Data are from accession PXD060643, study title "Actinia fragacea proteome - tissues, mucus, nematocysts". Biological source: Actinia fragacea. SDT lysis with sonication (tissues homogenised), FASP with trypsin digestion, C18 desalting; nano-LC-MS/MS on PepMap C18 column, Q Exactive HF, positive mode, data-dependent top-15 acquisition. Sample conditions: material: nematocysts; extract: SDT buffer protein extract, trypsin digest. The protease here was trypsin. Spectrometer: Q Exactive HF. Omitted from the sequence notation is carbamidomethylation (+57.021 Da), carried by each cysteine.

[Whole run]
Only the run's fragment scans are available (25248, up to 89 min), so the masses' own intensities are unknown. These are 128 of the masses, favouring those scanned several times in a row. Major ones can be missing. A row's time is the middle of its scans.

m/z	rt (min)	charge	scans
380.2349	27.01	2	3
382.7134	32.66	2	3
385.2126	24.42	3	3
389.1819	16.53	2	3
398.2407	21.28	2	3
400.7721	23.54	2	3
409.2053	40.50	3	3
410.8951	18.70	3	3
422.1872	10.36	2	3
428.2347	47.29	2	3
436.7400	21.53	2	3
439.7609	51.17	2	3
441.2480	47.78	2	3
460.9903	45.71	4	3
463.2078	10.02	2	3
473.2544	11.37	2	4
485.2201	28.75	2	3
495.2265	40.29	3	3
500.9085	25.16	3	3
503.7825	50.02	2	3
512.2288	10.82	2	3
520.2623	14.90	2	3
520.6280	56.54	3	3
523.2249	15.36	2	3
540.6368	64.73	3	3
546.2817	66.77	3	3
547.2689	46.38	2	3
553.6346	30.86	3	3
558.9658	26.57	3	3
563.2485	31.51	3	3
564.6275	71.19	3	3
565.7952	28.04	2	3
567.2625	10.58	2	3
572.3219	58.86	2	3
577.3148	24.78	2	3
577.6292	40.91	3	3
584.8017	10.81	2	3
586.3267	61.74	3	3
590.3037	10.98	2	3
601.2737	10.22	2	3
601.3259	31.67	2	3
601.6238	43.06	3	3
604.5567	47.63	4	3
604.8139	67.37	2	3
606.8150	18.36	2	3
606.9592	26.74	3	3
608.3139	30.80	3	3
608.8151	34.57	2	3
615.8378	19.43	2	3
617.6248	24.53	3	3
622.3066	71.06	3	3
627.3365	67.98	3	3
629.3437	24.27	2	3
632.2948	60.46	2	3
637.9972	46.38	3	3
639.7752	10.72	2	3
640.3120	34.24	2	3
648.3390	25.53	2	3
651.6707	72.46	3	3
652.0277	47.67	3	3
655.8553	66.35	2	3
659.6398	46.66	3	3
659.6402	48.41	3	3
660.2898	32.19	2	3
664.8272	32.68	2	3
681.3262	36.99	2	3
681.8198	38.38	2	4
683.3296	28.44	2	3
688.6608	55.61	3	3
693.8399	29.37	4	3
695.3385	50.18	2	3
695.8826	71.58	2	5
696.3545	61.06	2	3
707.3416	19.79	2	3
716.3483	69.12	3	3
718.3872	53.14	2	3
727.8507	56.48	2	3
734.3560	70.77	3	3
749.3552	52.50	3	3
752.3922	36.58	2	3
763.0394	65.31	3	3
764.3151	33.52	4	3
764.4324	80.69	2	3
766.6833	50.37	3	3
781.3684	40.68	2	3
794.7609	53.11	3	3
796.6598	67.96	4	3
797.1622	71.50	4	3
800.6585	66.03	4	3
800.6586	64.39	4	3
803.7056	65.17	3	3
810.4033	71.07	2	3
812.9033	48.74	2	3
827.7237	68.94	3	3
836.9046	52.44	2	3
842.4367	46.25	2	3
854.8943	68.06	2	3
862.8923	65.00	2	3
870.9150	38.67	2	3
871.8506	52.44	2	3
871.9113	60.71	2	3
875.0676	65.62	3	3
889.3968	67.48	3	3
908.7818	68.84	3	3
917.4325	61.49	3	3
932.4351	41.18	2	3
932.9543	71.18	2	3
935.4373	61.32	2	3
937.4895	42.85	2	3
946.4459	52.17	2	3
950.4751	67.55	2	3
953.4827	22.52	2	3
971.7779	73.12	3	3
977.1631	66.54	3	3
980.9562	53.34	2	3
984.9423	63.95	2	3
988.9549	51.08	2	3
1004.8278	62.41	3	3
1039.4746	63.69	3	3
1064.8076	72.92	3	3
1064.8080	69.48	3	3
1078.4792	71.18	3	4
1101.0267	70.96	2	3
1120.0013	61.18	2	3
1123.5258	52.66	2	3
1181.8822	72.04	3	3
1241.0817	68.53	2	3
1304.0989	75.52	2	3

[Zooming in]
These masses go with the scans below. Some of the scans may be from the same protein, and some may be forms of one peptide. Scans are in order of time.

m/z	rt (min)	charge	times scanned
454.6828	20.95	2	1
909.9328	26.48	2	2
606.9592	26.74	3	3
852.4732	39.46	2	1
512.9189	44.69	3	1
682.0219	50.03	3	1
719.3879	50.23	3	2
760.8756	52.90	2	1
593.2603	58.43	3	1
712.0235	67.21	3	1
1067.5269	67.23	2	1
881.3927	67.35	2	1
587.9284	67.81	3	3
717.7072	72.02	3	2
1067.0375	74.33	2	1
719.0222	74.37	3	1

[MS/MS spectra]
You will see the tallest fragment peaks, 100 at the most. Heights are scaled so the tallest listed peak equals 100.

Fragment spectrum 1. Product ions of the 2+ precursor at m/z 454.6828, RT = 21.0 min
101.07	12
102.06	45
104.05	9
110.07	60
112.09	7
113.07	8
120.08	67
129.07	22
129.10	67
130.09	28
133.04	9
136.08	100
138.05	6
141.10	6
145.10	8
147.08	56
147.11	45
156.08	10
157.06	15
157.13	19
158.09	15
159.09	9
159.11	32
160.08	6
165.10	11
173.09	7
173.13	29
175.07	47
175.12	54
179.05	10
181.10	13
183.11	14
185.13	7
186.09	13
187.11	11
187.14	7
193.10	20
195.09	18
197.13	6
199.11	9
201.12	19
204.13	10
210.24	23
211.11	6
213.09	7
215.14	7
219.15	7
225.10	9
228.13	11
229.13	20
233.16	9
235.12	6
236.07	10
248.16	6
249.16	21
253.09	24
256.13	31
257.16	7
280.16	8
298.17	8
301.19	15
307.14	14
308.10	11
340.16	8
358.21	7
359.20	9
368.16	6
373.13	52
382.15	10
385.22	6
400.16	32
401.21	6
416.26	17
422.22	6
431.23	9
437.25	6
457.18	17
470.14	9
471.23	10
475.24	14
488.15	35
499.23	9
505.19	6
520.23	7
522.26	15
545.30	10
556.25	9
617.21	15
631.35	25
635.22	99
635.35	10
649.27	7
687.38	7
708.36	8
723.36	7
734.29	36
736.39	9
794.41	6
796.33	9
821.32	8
Assignment: SSVFDHGC, near certain
Protein: Uncharacterized protein LOC116290938 (LOC116290938, A0A6P8HMQ5, Actinia tenebrosa)
Fragment annotation:
110.07,imm H
120.08,imm F
133.04,imm C(cam)
147.08,a2
157.06,b2-H2O
175.07,b2
179.05,y1
236.07,y2
256.13,b3-H2O
373.13,y3
400.16,internal FDH
457.18,internal FDHG
470.14,y4-H2O
488.15,y4
499.23,internal VFDH
617.21,y5-H2O
635.22,y5
734.29,y6
821.32,y7

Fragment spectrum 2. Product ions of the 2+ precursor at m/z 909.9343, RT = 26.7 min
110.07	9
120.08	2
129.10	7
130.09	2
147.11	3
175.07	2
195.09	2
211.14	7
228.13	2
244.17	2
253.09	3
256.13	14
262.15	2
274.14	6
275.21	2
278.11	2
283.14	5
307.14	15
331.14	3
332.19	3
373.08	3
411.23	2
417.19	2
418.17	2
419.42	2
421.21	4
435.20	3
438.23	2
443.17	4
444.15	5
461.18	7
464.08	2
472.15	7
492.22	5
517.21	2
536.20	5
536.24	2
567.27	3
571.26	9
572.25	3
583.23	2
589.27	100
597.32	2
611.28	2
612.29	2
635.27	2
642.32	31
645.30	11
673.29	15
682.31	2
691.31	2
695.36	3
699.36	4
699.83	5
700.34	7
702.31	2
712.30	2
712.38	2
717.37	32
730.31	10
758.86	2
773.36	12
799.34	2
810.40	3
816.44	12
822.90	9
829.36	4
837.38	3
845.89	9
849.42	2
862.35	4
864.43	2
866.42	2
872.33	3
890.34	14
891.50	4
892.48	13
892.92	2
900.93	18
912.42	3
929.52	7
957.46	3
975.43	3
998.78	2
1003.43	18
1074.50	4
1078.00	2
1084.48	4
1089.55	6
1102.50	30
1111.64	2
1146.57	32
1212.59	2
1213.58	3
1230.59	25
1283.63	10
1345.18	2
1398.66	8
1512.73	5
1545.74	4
Relative to scan 1, the neutral mass is about 910.50 Da heavier. Shared peaks include scan 1's b2. Moved by the same mass: that scan's y1 to 1089.55 (y9 here), y2 to 1146.57 (y10 here), y3 to 1283.63 (y11 here), y4 to 1398.66 (y12 here), y5 to 1545.74 (y13 here).
Assignment: SSVFDHGCIVKPGQCK, near certain
Protein: Uncharacterized protein LOC116290938 (LOC116290938, A0A6P8HMQ5, Actinia tenebrosa)
Fragment annotation:
110.07,imm H
120.08,imm F
129.10,y1-H2O
130.09,y1-NH3
147.11,y1
175.07,b2
195.09,internal HG
253.09,internal DH
256.13,b3-H2O
274.14,b3
283.14,internal PGQ
307.14,y2
331.14,internal GCI
411.23,internal KPGQ
417.19,y3-H2O
418.17,y3-NH3
421.21,b4
435.20,y3
443.17,internal PGQC
492.22,y4
536.24,b5
572.25,y5-NH3
589.27,y5
642.32,y11^2
645.30,a6
673.29,b6
699.83,y12^2
700.34,y6-NH3
712.30,b7-H2O
717.37,y6
730.31,b7
773.36,y13^2
816.44,y7
822.90,y14^2
862.35,a8
866.42,y15^2
872.33,b8-H2O
890.34,b8
900.93,prec-H2O^2
929.52,y8
975.43,a9
1003.43,b9
1074.50,a10
1084.48,b10-H2O
1089.55,y9
1102.50,b10
1146.57,y10
1212.59,b11-H2O
1230.59,b11
1283.63,y11
1398.66,y12
1512.73,b14
1545.74,y13

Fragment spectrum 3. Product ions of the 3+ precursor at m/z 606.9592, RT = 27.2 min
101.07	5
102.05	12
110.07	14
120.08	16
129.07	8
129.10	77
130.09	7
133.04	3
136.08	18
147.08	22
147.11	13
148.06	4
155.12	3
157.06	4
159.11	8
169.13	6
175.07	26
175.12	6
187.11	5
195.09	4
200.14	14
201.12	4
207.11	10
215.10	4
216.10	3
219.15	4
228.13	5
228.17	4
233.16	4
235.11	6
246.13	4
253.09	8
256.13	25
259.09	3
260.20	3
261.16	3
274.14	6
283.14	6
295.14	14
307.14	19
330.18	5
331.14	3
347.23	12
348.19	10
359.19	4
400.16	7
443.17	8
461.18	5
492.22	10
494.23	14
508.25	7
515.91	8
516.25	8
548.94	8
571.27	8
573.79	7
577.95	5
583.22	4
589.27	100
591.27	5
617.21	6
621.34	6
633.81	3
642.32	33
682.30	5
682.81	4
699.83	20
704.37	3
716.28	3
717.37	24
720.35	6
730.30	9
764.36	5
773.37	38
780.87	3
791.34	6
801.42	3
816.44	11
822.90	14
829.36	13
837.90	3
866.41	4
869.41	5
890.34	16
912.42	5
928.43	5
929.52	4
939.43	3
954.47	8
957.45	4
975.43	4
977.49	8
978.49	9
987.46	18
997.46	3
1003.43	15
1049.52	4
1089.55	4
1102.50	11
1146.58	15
The same neutral mass as scan 2, at another charge. The peaks in common include scan 2's y8, y9, y10, y11^2, y12^2, y13^2, y14^2 and y15^2.
Assignment: SSVFDHGCIVKPGQCK, near certain
Protein: Uncharacterized protein LOC116290938 (LOC116290938, A0A6P8HMQ5, Actinia tenebrosa)
Fragment annotation:
101.07,imm Q
110.07,imm H
120.08,imm F
129.10,y1-H2O
130.09,y1-NH3
133.04,imm C(cam)
147.08,a2
147.11,y1
157.06,b2-H2O
159.11,internal SV-CO
175.07,b2
187.11,internal SV
195.09,internal HG
228.17,internal VK
253.09,internal DH
256.13,b3-H2O
274.14,b3
283.14,internal PGQ
295.14,y5^2
307.14,y2
331.14,internal GCI
359.19,y6^2
400.16,internal FDH
443.17,internal PGQC
492.22,y4
515.91,y13^3
516.25,y13^3+i
548.94,y14^3
573.79,y10^2
577.95,y15^3
589.27,y5
633.81,y11-NH3^2
642.32,y11^2
699.83,y12^2
717.37,y6
764.36,y13-H2O^2
773.37,y13^2
816.44,y7
822.90,y14^2
866.41,y15^2
890.34,b8
929.52,y8
975.43,a9
1003.43,b9
1089.55,y9
1102.50,b10
1146.58,y10

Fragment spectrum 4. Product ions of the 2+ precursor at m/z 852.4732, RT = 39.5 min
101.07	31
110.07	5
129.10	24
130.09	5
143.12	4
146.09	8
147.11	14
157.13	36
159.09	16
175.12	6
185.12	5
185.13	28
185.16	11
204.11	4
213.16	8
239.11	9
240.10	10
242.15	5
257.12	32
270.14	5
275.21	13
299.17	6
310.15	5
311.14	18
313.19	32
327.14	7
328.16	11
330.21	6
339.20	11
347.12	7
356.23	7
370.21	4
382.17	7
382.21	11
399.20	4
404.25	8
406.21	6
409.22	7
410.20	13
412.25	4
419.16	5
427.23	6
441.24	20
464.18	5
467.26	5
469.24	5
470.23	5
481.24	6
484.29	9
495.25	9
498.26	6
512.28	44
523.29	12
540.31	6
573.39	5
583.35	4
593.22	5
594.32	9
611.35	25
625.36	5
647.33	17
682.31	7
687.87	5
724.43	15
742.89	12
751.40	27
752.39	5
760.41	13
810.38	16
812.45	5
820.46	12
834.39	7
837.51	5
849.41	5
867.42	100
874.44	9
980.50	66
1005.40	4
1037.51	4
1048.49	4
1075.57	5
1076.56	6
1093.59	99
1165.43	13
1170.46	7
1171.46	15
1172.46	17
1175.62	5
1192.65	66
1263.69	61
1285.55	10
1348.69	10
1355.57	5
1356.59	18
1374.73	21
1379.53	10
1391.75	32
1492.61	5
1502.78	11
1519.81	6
Assignment: AIQQAVLLGYNEEKK, near certain
Protein: Uncharacterized protein LOC116290938 (LOC116290938, A0A6P8HMQ5, Actinia tenebrosa)
Fragment annotation:
101.07,imm Q
129.10,y1-H2O
130.09,y1-NH3
147.11,y1
157.13,a2
185.13,b2
185.16,internal VL-CO
213.16,internal VL
242.15,internal IQ
257.12,internal QQ
275.21,y2
299.17,internal QAV
313.19,b3
328.16,internal QQA
370.21,internal IQQ
404.25,y3
412.25,internal QAVL
427.23,internal QQAV
441.24,b4
464.18,internal GYNE
484.29,a5
495.25,b5-NH3
512.28,b5
594.32,b6-NH3
611.35,b6
647.33,y5
687.87,y12-NH3^2
724.43,b7
751.40,y13-H2O^2
760.41,y13^2
837.51,b8
849.41,y7-H2O
867.42,y7
980.50,y8
1075.57,y9-H2O
1076.56,y9-NH3
1093.59,y9
1175.62,y10-NH3
1192.65,y10
1263.69,y11
1374.73,y12-NH3
1391.75,y12
1502.78,y13-NH3
1519.81,y13

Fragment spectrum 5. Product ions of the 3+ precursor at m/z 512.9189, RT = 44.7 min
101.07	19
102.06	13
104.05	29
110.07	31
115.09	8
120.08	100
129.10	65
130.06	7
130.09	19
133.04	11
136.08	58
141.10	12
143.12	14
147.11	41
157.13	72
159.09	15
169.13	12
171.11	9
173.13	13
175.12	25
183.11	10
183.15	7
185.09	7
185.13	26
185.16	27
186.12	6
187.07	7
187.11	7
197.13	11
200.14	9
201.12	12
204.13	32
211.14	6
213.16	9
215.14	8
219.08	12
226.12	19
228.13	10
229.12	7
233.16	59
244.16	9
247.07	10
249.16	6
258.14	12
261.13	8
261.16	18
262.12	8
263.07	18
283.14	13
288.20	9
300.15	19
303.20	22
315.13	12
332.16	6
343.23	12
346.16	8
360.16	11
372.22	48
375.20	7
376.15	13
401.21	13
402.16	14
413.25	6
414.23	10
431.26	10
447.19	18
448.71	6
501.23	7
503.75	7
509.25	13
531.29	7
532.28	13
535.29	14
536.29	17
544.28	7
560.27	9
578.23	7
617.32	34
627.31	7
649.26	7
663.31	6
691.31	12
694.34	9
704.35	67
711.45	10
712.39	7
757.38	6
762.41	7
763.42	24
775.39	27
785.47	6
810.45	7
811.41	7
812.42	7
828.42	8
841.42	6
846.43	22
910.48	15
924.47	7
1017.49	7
Assignment: ALDM[Oxidation]IMAASGEQVGK, very likely / ALDMIM[Oxidation]AASGEQVGK, long shot
Localization is not certain.
Protein: Uncharacterized protein LOC116290938 (LOC116290938, A0A6P8HMQ5, Actinia tenebrosa)
Fragment annotation, assuming the first:
101.07,imm Q
102.06,imm E
104.05,imm M
129.10,y1-H2O
130.09,y1-NH3
147.11,y1
157.13,a2
185.13,b2
186.12,y2-H2O
187.11,y2-NH3
204.13,y2
300.15,b3
303.20,y3
315.13,internal GEQ
376.15,internal LDM[Oxidation]
402.16,internal SGEQ
413.25,y4-H2O
414.23,y4-NH3
431.26,y4
447.19,b4
532.28,a5
560.27,b5
617.32,y6
627.31,b6-CH4SO
691.31,b6
704.35,y7
757.38,y8-H2O
775.39,y8
828.42,y9-H2O
846.43,y9
Looks chimeric with: IFNIYPQK (2+, m/z 511.79): b2 261.16, y3 372.22, b3 375.20, y4 535.29, y6 762.41

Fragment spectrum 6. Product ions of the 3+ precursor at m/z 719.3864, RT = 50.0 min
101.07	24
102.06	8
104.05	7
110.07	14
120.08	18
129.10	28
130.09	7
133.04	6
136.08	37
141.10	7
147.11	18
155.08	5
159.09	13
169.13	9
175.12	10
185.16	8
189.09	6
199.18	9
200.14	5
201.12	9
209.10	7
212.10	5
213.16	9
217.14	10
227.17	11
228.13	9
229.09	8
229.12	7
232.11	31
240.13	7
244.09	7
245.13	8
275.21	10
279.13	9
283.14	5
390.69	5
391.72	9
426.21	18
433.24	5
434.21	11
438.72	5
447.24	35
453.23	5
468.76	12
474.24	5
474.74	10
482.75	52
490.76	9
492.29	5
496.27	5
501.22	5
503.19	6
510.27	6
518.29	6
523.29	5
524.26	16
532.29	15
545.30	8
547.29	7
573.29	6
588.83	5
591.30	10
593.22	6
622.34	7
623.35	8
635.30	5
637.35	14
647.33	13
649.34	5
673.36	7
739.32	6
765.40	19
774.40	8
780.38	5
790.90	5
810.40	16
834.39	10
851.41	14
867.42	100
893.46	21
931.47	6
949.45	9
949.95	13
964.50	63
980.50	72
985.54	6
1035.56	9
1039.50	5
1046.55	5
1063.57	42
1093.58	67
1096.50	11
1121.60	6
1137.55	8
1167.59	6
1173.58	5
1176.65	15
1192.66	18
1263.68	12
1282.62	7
Against scan 4, this peptide measures about 452.21 Da heavier. Recurring here: that scan's y1, y2, y5, y7, y8, y9, y10 and y11. Shifted by that mass: scan 4's b2 to 637.35 (b6 here), b3 to 765.40 (b7 here), b4 to 893.46 (b8 here), b5 to 964.50 (b9 here), b6 to 1063.57 (b10 here).
Assignment: IMAHAIQQAVLLGYNEEKK, near certain
Protein: Uncharacterized protein LOC116290938 (LOC116290938, A0A6P8HMQ5, Actinia tenebrosa)
Fragment annotation:
101.07,imm Q
102.06,imm E
104.05,imm M
110.07,imm H
129.10,y1-H2O
130.09,y1-NH3
136.08,imm Y
147.11,y1
185.16,internal VL-CO
199.18,internal LL-CO
209.10,internal AH
213.16,internal VL
217.14,a2
227.17,internal LL
244.09,internal NE
245.13,b2
275.21,y2
434.21,y7^2
438.72,b8-NH3^2
447.24,b8^2
453.23,b4
474.24,b9-NH3^2
482.75,b9^2
490.76,y8^2
496.27,a5
523.29,b10-H2O^2
524.26,b5
532.29,b10^2
547.29,y9^2
588.83,b11^2
623.35,y11-H2O^2
637.35,b6
647.33,y5
765.40,b7
810.40,y6
867.42,y7
893.46,b8
964.50,b9
980.50,y8
1046.55,b10-NH3
1063.57,b10
1093.58,y9
1176.65,b11
1192.66,y10
1263.68,y11

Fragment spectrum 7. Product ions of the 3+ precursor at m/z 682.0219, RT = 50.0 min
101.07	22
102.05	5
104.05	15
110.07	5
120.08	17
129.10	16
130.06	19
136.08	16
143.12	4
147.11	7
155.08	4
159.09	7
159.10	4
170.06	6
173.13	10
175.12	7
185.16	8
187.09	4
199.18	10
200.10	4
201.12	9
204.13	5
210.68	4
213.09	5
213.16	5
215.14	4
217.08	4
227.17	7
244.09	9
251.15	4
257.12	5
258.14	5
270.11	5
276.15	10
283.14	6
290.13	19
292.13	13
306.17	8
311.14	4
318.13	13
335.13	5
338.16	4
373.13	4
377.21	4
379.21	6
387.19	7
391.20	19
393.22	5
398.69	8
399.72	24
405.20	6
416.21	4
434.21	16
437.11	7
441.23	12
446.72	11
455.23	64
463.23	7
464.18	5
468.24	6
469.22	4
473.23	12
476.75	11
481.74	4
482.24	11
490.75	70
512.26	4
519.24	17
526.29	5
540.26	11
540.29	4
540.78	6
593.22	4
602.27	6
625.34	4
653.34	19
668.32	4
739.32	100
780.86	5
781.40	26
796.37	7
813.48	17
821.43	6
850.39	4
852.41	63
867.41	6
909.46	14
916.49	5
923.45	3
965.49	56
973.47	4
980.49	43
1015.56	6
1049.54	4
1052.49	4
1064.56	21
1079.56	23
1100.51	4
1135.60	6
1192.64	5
Assignment: IM[Oxidation]AHAIQQAVLLGYNEEK, near certain
Protein: Uncharacterized protein LOC116290938 (LOC116290938, A0A6P8HMQ5, Actinia tenebrosa)
Fragment annotation:
101.07,imm Q
102.05,imm E
104.05,imm M
110.07,imm H
129.10,y1-H2O
136.08,imm Y
147.11,y1
185.16,internal VL-CO
199.18,internal LL-CO
200.10,internal QA
213.16,internal VL
227.17,internal LL
244.09,internal NE
257.12,internal QQ
258.14,y2-H2O
276.15,y2
335.13,internal GYN
373.13,internal NEE
387.19,y3-H2O
391.20,b7^2
393.22,internal AHAI
405.20,y3
446.72,b8-NH3^2
455.23,b8^2
464.18,internal GYNE
469.22,b4
481.74,b9-H2O^2
482.24,b9-NH3^2
490.75,b9^2
512.26,a5
519.24,y4
540.26,b5
625.34,a6
653.34,b6
739.32,y6
781.40,b7
852.41,y7
909.46,b8
916.49,b9-CH4SO
965.49,y8
980.49,b9
1015.56,b10-CH4SO
1064.56,y9
1079.56,b10
1135.60,y10
1192.64,b11

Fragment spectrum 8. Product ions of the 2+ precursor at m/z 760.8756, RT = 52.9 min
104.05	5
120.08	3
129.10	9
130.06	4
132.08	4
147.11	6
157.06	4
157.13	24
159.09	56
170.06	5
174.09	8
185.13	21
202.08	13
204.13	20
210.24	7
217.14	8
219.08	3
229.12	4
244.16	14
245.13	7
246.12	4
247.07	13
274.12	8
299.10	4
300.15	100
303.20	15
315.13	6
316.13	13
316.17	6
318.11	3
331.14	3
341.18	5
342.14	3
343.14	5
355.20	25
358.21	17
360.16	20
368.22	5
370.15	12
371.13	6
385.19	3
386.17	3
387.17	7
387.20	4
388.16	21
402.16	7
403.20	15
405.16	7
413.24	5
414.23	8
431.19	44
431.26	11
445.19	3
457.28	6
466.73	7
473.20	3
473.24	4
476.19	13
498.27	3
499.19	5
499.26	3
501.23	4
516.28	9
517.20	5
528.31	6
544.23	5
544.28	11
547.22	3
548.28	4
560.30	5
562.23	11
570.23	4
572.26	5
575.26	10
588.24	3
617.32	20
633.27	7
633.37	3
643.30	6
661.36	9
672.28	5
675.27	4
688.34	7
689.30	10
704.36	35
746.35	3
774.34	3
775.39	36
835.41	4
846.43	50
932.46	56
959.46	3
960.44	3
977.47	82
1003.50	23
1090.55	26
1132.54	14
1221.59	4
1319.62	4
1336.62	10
Compared with scan 5, this peptide measures about 16.00 Da lighter. Recurring here: scan 5's y1, y2, y3, y4, y6, y7, y8 and y9. Shifted by that mass: scan 5's b4 to 431.19, b5 to 544.28.
Assignment: ALDMIMAASGEQVGK, near certain
Protein: Uncharacterized protein LOC116290938 (LOC116290938, A0A6P8HMQ5, Actinia tenebrosa)
Fragment annotation:
104.05,imm M
129.10,y1-H2O
147.11,y1
157.13,a2
185.13,b2
204.13,y2
217.14,internal MI-CO
219.08,internal DM-CO
229.12,internal LD
245.13,internal MI
247.07,internal DM
300.15,b3
303.20,y3
315.13,internal GEQ
316.17,internal IMA
360.16,internal LDM
387.20,internal IMAA
402.16,internal SGEQ
403.20,a4
414.23,y4-NH3
431.19,b4
431.26,y4
473.24,internal LDMI
516.28,a5
544.28,b5
560.30,y5
617.32,y6
704.36,y7
746.35,b7
775.39,y8
846.43,y9
959.46,y10-H2O
960.44,y10-NH3
977.47,y10
1090.55,y11
1221.59,y12
1336.62,y13
Looks chimeric with: NSWEAPFCAVNPK (2+, m/z 760.35): b2 202.08, y2 244.16, y3 358.21, b3 388.16, y4 457.28, b4 517.20, y5 528.31, b5 588.24, y6 688.34, y7 835.41, y8 932.46, y9 1003.50, y10 1132.54

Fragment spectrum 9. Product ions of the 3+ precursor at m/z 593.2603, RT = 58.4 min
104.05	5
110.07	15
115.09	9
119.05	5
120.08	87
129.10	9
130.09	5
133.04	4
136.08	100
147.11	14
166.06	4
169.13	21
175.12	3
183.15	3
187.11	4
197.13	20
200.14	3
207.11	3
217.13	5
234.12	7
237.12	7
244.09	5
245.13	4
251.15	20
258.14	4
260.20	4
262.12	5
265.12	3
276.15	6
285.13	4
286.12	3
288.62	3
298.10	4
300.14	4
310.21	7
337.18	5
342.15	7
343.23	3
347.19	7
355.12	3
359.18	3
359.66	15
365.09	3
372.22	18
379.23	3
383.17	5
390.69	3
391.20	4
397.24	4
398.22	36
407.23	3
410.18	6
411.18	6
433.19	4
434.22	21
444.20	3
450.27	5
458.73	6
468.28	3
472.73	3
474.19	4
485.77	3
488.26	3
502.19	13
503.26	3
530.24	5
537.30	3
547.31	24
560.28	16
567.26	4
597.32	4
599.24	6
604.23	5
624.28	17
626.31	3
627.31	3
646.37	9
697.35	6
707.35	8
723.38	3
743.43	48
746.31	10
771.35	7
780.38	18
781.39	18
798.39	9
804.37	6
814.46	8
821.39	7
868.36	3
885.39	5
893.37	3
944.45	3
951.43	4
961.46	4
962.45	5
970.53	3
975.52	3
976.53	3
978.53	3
Assignment: FGHCPFFNFGCM[Oxidation]LK, near certain
Protein: Uncharacterized protein LOC116290938 (LOC116290938, A0A6P8HMQ5, Actinia tenebrosa)
Fragment annotation:
104.05,imm M
110.07,imm H
120.08,imm F
129.10,y1-H2O
130.09,y1-NH3
133.04,imm C(cam)
147.11,y1
260.20,y2
342.15,b3
343.23,y3-CH4SO
355.12,internal GHC
365.09,internal GCM[Oxidation]
407.23,y3
474.19,a4
502.19,b4
503.26,y4-CH4SO
560.28,y5-CH4SO
567.26,y4
599.24,b5
624.28,y5
707.35,y6-CH4SO
746.31,b6
771.35,y6
821.39,y7-CH4SO
868.36,y7-NH3
885.39,y7
893.37,b7
Looks chimeric with: IHFPMATYAPVISAEK (3+, m/z 592.31): b2 251.15, y2 276.15, y3 347.19, b3 398.22, y4 434.22, y5 547.31, b5 626.31, y6 646.37, b6 697.35, y7 743.43, b7 798.39, y8 814.46, b8 961.46

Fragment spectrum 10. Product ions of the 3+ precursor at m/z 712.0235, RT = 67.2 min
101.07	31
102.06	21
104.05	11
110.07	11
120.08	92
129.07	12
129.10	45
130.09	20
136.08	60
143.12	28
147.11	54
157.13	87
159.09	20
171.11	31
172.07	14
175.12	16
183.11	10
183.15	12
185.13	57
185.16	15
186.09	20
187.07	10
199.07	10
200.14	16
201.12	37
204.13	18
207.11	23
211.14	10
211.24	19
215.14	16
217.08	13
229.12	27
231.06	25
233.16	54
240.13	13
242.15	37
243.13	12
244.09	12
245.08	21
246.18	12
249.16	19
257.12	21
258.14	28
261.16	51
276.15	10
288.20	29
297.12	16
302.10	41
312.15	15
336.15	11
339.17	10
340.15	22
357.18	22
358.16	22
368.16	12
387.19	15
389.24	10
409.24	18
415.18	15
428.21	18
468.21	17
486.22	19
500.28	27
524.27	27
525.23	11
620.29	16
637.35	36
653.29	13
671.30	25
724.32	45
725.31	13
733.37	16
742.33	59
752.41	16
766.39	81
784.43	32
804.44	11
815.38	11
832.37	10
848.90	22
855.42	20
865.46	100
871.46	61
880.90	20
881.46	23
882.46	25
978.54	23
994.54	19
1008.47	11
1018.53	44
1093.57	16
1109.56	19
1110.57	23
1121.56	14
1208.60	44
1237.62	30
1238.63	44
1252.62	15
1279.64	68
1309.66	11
Assignment: EDLQGQAIAN[Deamidated]DIVELDYVK, near certain
Protein: a variant or close relative of Uncharacterized protein LOC116290938 (LOC116290938, A0A6P8HMQ5, Actinia tenebrosa)
Fragment annotation:
101.07,imm Q
102.06,a1
129.10,y1-H2O
130.09,y1-NH3
136.08,imm Y
147.11,y1
217.08,a2
245.08,b2
246.18,y2
257.12,internal GQA
302.10,internal AN[Deamidated]D
340.15,b3-H2O
357.18,internal DLQ
358.16,b3
409.24,y3
415.18,internal IAN[Deamidated]D
468.21,b4-H2O
486.22,b4
524.27,y4
525.23,b5-H2O
637.35,y5
653.29,b6-H2O
671.30,b6
724.32,b7-H2O
725.31,b7-NH3
742.33,b7
766.39,y6
855.42,b8
865.46,y7
978.54,y8
1093.57,y9
1208.60,y10
1279.64,y11

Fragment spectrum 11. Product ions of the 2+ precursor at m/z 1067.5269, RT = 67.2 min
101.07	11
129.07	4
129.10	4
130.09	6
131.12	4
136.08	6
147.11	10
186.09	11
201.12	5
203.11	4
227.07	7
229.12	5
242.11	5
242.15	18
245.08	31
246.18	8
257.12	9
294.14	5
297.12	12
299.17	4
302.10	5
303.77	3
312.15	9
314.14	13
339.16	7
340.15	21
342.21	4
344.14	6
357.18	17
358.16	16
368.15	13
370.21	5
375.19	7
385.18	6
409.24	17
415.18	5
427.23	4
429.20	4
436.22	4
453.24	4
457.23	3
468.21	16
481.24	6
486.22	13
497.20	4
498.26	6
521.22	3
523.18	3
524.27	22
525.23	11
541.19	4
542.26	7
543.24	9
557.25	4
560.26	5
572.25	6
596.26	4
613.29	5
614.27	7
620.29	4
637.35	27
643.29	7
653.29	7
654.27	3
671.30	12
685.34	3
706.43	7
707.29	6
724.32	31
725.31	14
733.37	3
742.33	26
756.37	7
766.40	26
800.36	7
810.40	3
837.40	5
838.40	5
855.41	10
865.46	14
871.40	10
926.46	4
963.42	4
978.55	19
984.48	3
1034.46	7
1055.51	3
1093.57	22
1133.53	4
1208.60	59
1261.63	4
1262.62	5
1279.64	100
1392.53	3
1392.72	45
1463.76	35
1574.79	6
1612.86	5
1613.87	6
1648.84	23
Same neutral mass as scan 10, at another charge and at about the same time. Recurring here: scan 10's y4, y5, y6, y7, y8, y9, y10 and y11.
Assignment: EDLQGQAIAN[Deamidated]DIVELDYVK, near certain
Protein: a variant or close relative of Uncharacterized protein LOC116290938 (LOC116290938, A0A6P8HMQ5, Actinia tenebrosa)
Fragment annotation:
101.07,imm Q
129.10,y1-H2O
130.09,y1-NH3
136.08,imm Y
147.11,y1
186.09,internal QG
201.12,internal DL-CO
227.07,b2-H2O
229.12,internal DL
242.15,internal LQ
245.08,b2
246.18,y2
257.12,internal GQA
299.17,internal LQG
302.10,internal AN[Deamidated]D
314.14,internal QGQ
340.15,b3-H2O
344.14,internal N[Deamidated]DI
357.18,internal DLQ
358.16,b3
370.21,internal GQAI
385.18,internal QGQA
409.24,y3
415.18,internal IAN[Deamidated]D
427.23,internal LQGQ
457.23,internal DIVE
468.21,b4-H2O
486.22,b4
521.22,internal ELDY
524.27,y4
525.23,b5-H2O
543.24,b5
637.35,y5
653.29,b6-H2O
654.27,b6-NH3
671.30,b6
724.32,b7-H2O
725.31,b7-NH3
742.33,b7
766.40,y6
837.40,b8-H2O
838.40,b8-NH3
855.41,b8
865.46,y7
926.46,b9
978.55,y8
1093.57,y9
1208.60,y10
1261.63,y11-H2O
1262.62,y11-NH3
1279.64,y11
1392.72,y12
1463.76,y13
1574.79,y14-NH3
1648.84,y15

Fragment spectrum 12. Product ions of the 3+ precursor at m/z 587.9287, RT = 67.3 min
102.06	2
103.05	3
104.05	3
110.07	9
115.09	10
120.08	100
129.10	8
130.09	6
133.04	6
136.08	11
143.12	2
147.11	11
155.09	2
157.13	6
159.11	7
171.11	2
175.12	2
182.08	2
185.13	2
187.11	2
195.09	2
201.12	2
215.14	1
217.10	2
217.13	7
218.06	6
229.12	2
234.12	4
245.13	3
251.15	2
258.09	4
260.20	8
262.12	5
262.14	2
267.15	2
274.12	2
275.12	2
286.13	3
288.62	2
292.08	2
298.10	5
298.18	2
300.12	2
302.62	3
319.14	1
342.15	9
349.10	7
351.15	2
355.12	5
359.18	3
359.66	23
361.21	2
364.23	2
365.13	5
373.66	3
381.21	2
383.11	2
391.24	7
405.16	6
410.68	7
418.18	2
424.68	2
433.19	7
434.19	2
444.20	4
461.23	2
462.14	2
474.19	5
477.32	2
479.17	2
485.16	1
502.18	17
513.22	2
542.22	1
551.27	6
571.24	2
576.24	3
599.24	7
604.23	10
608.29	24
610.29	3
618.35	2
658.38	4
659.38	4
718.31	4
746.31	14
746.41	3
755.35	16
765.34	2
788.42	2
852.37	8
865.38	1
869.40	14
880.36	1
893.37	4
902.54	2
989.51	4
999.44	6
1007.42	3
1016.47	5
Relative to scan 9, the neutral mass is about 15.99 Da lighter. The peaks in common include that scan's b3, b4, b5, b6, b7, y1 and y2. Shifted by that mass: that scan's y3 to 391.24, y4 to 551.27, y5 to 608.29, y6 to 755.35, y7 to 869.40.
Assignment: FGHCPFFNFGCMLK, near certain
Protein: Uncharacterized protein LOC116290938 (LOC116290938, A0A6P8HMQ5, Actinia tenebrosa)
Fragment annotation:
104.05,imm M
110.07,imm H
120.08,imm F
129.10,y1-H2O
130.09,y1-NH3
133.04,imm C(cam)
147.11,y1
195.09,internal GH
217.13,internal PF-CO
218.06,internal GC
234.12,internal FN-CO
245.13,internal PF
258.09,internal CP
260.20,y2
262.12,internal FN
292.08,internal CM
298.10,internal HC
300.12,b5^2
319.14,internal NFG
342.15,b3
349.10,internal GCM
355.12,internal GHC
365.13,internal FGC
373.66,b6^2
391.24,y3
405.16,internal CPF
474.19,a4
479.17,internal NFGC
502.18,b4
542.22,internal HCPF
551.27,y4
571.24,a5
599.24,b5
608.29,y5
718.31,a6
746.31,b6
755.35,y6
852.37,y7-NH3
865.38,a7
869.40,y7
893.37,b7
999.44,y8-NH3
1007.42,b8
1016.47,y8

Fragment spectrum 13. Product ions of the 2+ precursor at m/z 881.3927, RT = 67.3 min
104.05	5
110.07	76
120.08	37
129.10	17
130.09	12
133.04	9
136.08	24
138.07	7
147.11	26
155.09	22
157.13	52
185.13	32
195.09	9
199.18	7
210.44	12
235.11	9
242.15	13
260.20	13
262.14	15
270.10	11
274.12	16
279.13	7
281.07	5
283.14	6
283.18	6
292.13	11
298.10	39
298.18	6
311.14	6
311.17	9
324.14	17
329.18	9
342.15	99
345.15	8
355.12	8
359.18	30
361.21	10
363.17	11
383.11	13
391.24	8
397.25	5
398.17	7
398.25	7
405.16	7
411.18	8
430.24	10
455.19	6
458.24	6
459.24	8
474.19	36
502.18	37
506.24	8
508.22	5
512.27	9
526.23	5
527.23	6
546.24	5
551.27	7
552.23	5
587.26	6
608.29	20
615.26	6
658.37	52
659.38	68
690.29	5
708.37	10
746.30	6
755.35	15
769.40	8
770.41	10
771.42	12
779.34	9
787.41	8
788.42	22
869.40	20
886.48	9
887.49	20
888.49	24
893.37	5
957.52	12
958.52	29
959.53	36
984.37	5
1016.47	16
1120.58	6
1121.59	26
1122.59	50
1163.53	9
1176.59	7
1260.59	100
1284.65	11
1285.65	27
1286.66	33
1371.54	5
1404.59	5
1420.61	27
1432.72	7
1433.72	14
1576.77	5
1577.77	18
Same neutral mass as scan 12, in a different charge state and at about the same time. Shared peaks include that scan's y1, y2, y3, y4, y5, y6, y7 and y8.
Assignment: FGHCPFFNFGCMLK, near certain
Protein: Uncharacterized protein LOC116290938 (LOC116290938, A0A6P8HMQ5, Actinia tenebrosa)
Fragment annotation:
104.05,imm M
110.07,imm H
120.08,imm F
129.10,y1-H2O
130.09,y1-NH3
133.04,imm C(cam)
147.11,y1
260.20,y2
324.14,b3-H2O
342.15,b3
355.12,internal GHC
391.24,y3
405.16,internal CPF
474.19,a4
502.18,b4
506.24,internal PFFN
551.27,y4
552.23,internal CPFF
608.29,y5
746.30,b6
755.35,y6
779.34,y12^2
869.40,y7
893.37,b7
1016.47,y8
1163.53,y9
1260.59,y10
1371.54,b11
1420.61,y11

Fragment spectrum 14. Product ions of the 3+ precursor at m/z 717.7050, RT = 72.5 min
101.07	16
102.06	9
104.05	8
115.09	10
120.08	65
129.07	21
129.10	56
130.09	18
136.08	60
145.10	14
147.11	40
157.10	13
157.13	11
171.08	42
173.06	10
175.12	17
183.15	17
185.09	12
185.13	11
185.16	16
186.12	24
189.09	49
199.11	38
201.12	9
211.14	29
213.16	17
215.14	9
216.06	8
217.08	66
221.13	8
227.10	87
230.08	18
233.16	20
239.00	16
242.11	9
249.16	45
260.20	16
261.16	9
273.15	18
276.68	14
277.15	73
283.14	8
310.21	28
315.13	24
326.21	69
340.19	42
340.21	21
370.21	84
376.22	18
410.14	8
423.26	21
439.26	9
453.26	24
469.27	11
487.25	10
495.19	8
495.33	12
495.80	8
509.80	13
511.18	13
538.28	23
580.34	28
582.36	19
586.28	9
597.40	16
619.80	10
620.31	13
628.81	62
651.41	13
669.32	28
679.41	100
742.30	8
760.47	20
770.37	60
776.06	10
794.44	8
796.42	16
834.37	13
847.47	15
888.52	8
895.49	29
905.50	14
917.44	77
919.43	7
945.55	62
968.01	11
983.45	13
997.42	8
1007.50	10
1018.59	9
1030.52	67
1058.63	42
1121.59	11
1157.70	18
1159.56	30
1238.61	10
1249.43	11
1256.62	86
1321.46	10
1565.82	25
Assignment: TDPSGKPIVPELFTMDYIK, near certain
Protein: a variant or close relative of Uncharacterized protein LOC116290938 (LOC116290938, A0A6P8HMQ5, Actinia tenebrosa)
Fragment annotation:
102.06,imm E
104.05,imm M
120.08,imm F
129.10,y1-H2O
130.09,y1-NH3
136.08,imm Y
147.11,y1
189.09,a2
217.08,b2
242.11,internal PSG
260.20,y2
273.15,internal SGK
310.21,internal PIV
340.19,internal PEL
370.21,internal PSGK
410.14,internal MDY
423.26,y3
487.25,internal PELF
495.19,internal FTMD
511.18,internal TMDY
538.28,y4
580.34,internal PSGKPI
586.28,b6
619.80,y10-H2O^2
620.31,y10-H2O^2+i
628.81,y10^2
669.32,y5
770.37,y6
796.42,b8
847.47,y14^2
895.49,b9
917.44,y7
968.01,y17^2
1030.52,y8
1121.59,b11
1159.56,y9
1238.61,y10-H2O
1256.62,y10
1565.82,y13

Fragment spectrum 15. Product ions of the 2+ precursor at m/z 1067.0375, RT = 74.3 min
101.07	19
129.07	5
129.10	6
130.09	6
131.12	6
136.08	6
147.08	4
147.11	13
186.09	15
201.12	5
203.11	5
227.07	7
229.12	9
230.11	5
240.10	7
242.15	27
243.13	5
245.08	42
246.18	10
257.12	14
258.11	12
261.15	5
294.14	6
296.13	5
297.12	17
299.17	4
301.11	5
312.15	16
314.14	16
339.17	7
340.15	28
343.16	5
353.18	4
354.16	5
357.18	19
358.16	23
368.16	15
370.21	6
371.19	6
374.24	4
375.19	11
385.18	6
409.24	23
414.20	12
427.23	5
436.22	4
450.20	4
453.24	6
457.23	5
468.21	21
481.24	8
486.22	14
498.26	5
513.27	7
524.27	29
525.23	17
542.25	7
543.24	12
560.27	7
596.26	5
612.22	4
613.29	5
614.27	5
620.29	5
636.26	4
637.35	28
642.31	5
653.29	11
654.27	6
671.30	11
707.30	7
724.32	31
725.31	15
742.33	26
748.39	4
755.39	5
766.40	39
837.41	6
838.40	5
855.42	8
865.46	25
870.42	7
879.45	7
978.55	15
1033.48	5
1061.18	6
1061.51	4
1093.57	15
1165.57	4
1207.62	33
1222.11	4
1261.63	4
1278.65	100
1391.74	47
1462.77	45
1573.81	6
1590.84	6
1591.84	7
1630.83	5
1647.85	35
Relative to scan 11, the neutral mass is about 0.98 Da lighter. Shared peaks include that scan's y2, y3, y4, y5, y6, y7, y8 and y9. Moved by the same mass: scan 11's y10 to 1207.62, y11 to 1278.65, y12 to 1391.74, y13 to 1462.77, y15 to 1647.85.
Assignment: EDLQGQAIANDIVELDYVK, near certain
Protein: a variant or close relative of Uncharacterized protein LOC116290938 (LOC116290938, A0A6P8HMQ5, Actinia tenebrosa)
Fragment annotation:
101.07,imm Q
129.10,y1-H2O
130.09,y1-NH3
136.08,imm Y
147.11,y1
186.09,internal QG
201.12,internal DL-CO
227.07,b2-H2O
229.12,internal DL
242.15,internal LQ
243.13,internal EL
245.08,b2
246.18,y2
257.12,internal GQA
299.17,internal LQG
301.11,internal AND
314.14,internal QGQ
340.15,b3-H2O
343.16,internal NDI
357.18,internal DLQ
358.16,b3
370.21,internal GQAI
385.18,internal QGQA
409.24,y3
414.20,internal DLQG
427.23,internal LQGQ
457.23,internal DIVE
468.21,b4-H2O
486.22,b4
524.27,y4
525.23,b5-H2O
543.24,b5
637.35,y5
653.29,b6-H2O
654.27,b6-NH3
671.30,b6
724.32,b7-H2O
742.33,b7
748.39,y6-H2O
766.40,y6
837.41,b8-H2O
838.40,b8-NH3
855.42,b8
865.46,y7
879.45,y16-H2O^2
978.55,y8
1093.57,y9
1207.62,y10
1261.63,y11-NH3
1278.65,y11
1391.74,y12
1462.77,y13
1573.81,y14-NH3
1590.84,y14
1591.84,y14+i
1630.83,y15-NH3
1647.85,y15

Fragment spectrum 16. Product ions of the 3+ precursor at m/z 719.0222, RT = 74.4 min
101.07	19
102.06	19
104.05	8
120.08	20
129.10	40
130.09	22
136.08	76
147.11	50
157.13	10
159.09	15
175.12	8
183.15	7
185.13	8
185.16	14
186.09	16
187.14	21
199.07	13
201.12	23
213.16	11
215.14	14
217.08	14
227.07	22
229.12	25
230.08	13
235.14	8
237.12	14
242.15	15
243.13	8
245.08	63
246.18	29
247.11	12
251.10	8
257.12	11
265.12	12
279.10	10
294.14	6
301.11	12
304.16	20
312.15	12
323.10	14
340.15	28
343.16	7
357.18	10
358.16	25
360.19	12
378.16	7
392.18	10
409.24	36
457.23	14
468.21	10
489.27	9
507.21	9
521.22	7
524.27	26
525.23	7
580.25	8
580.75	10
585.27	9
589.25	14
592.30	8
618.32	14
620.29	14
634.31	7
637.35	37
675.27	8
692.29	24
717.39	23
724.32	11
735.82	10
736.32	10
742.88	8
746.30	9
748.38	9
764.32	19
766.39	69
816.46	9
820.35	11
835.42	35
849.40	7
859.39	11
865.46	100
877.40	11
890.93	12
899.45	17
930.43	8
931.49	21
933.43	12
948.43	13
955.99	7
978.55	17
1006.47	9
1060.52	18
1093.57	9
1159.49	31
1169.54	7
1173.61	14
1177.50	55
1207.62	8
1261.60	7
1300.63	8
Assignment: not identified

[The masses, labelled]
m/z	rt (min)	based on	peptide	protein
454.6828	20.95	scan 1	SSVFDHGC	Uncharacterized protein LOC116290938 (A0A6P8HMQ5)
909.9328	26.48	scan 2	SSVFDHGCIVKPGQCK	Uncharacterized protein LOC116290938 (A0A6P8HMQ5)
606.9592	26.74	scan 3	SSVFDHGCIVKPGQCK	Uncharacterized protein LOC116290938 (A0A6P8HMQ5)
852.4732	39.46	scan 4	AIQQAVLLGYNEEKK	Uncharacterized protein LOC116290938 (A0A6P8HMQ5)
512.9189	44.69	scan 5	ALDM[Oxidation]IMAASGEQVGK (site uncertain)	Uncharacterized protein LOC116290938 (A0A6P8HMQ5)
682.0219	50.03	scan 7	IM[Oxidation]AHAIQQAVLLGYNEEK	Uncharacterized protein LOC116290938 (A0A6P8HMQ5)
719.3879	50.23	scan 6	IMAHAIQQAVLLGYNEEKK	Uncharacterized protein LOC116290938 (A0A6P8HMQ5)
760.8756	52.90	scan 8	ALDMIMAASGEQVGK	Uncharacterized protein LOC116290938 (A0A6P8HMQ5)
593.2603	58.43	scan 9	FGHCPFFNFGCM[Oxidation]LK	Uncharacterized protein LOC116290938 (A0A6P8HMQ5)
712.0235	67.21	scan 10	EDLQGQAIAN[Deamidated]DIVELDYVK	a variant or close relative of Uncharacterized protein LOC116290938 (A0A6P8HMQ5)
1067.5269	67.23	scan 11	EDLQGQAIAN[Deamidated]DIVELDYVK	a variant or close relative of Uncharacterized protein LOC116290938 (A0A6P8HMQ5)
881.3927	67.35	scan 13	FGHCPFFNFGCMLK	Uncharacterized protein LOC116290938 (A0A6P8HMQ5)
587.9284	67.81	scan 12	FGHCPFFNFGCMLK	Uncharacterized protein LOC116290938 (A0A6P8HMQ5)
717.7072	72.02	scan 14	TDPSGKPIVPELFTMDYIK	a variant or close relative of Uncharacterized protein LOC116290938 (A0A6P8HMQ5)
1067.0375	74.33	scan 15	EDLQGQAIANDIVELDYVK	a variant or close relative of Uncharacterized protein LOC116290938 (A0A6P8HMQ5)
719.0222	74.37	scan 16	unknown	-

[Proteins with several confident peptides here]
- Scans 1, 2, 3, 4, 5, 6, 7, 8, 9, 10, 11, 12, 13, 14 and 15: 9 peptides of Uncharacterized protein LOC116290938 (LOC116290938, A0A6P8HMQ5, Actinia tenebrosa) or of its close relatives.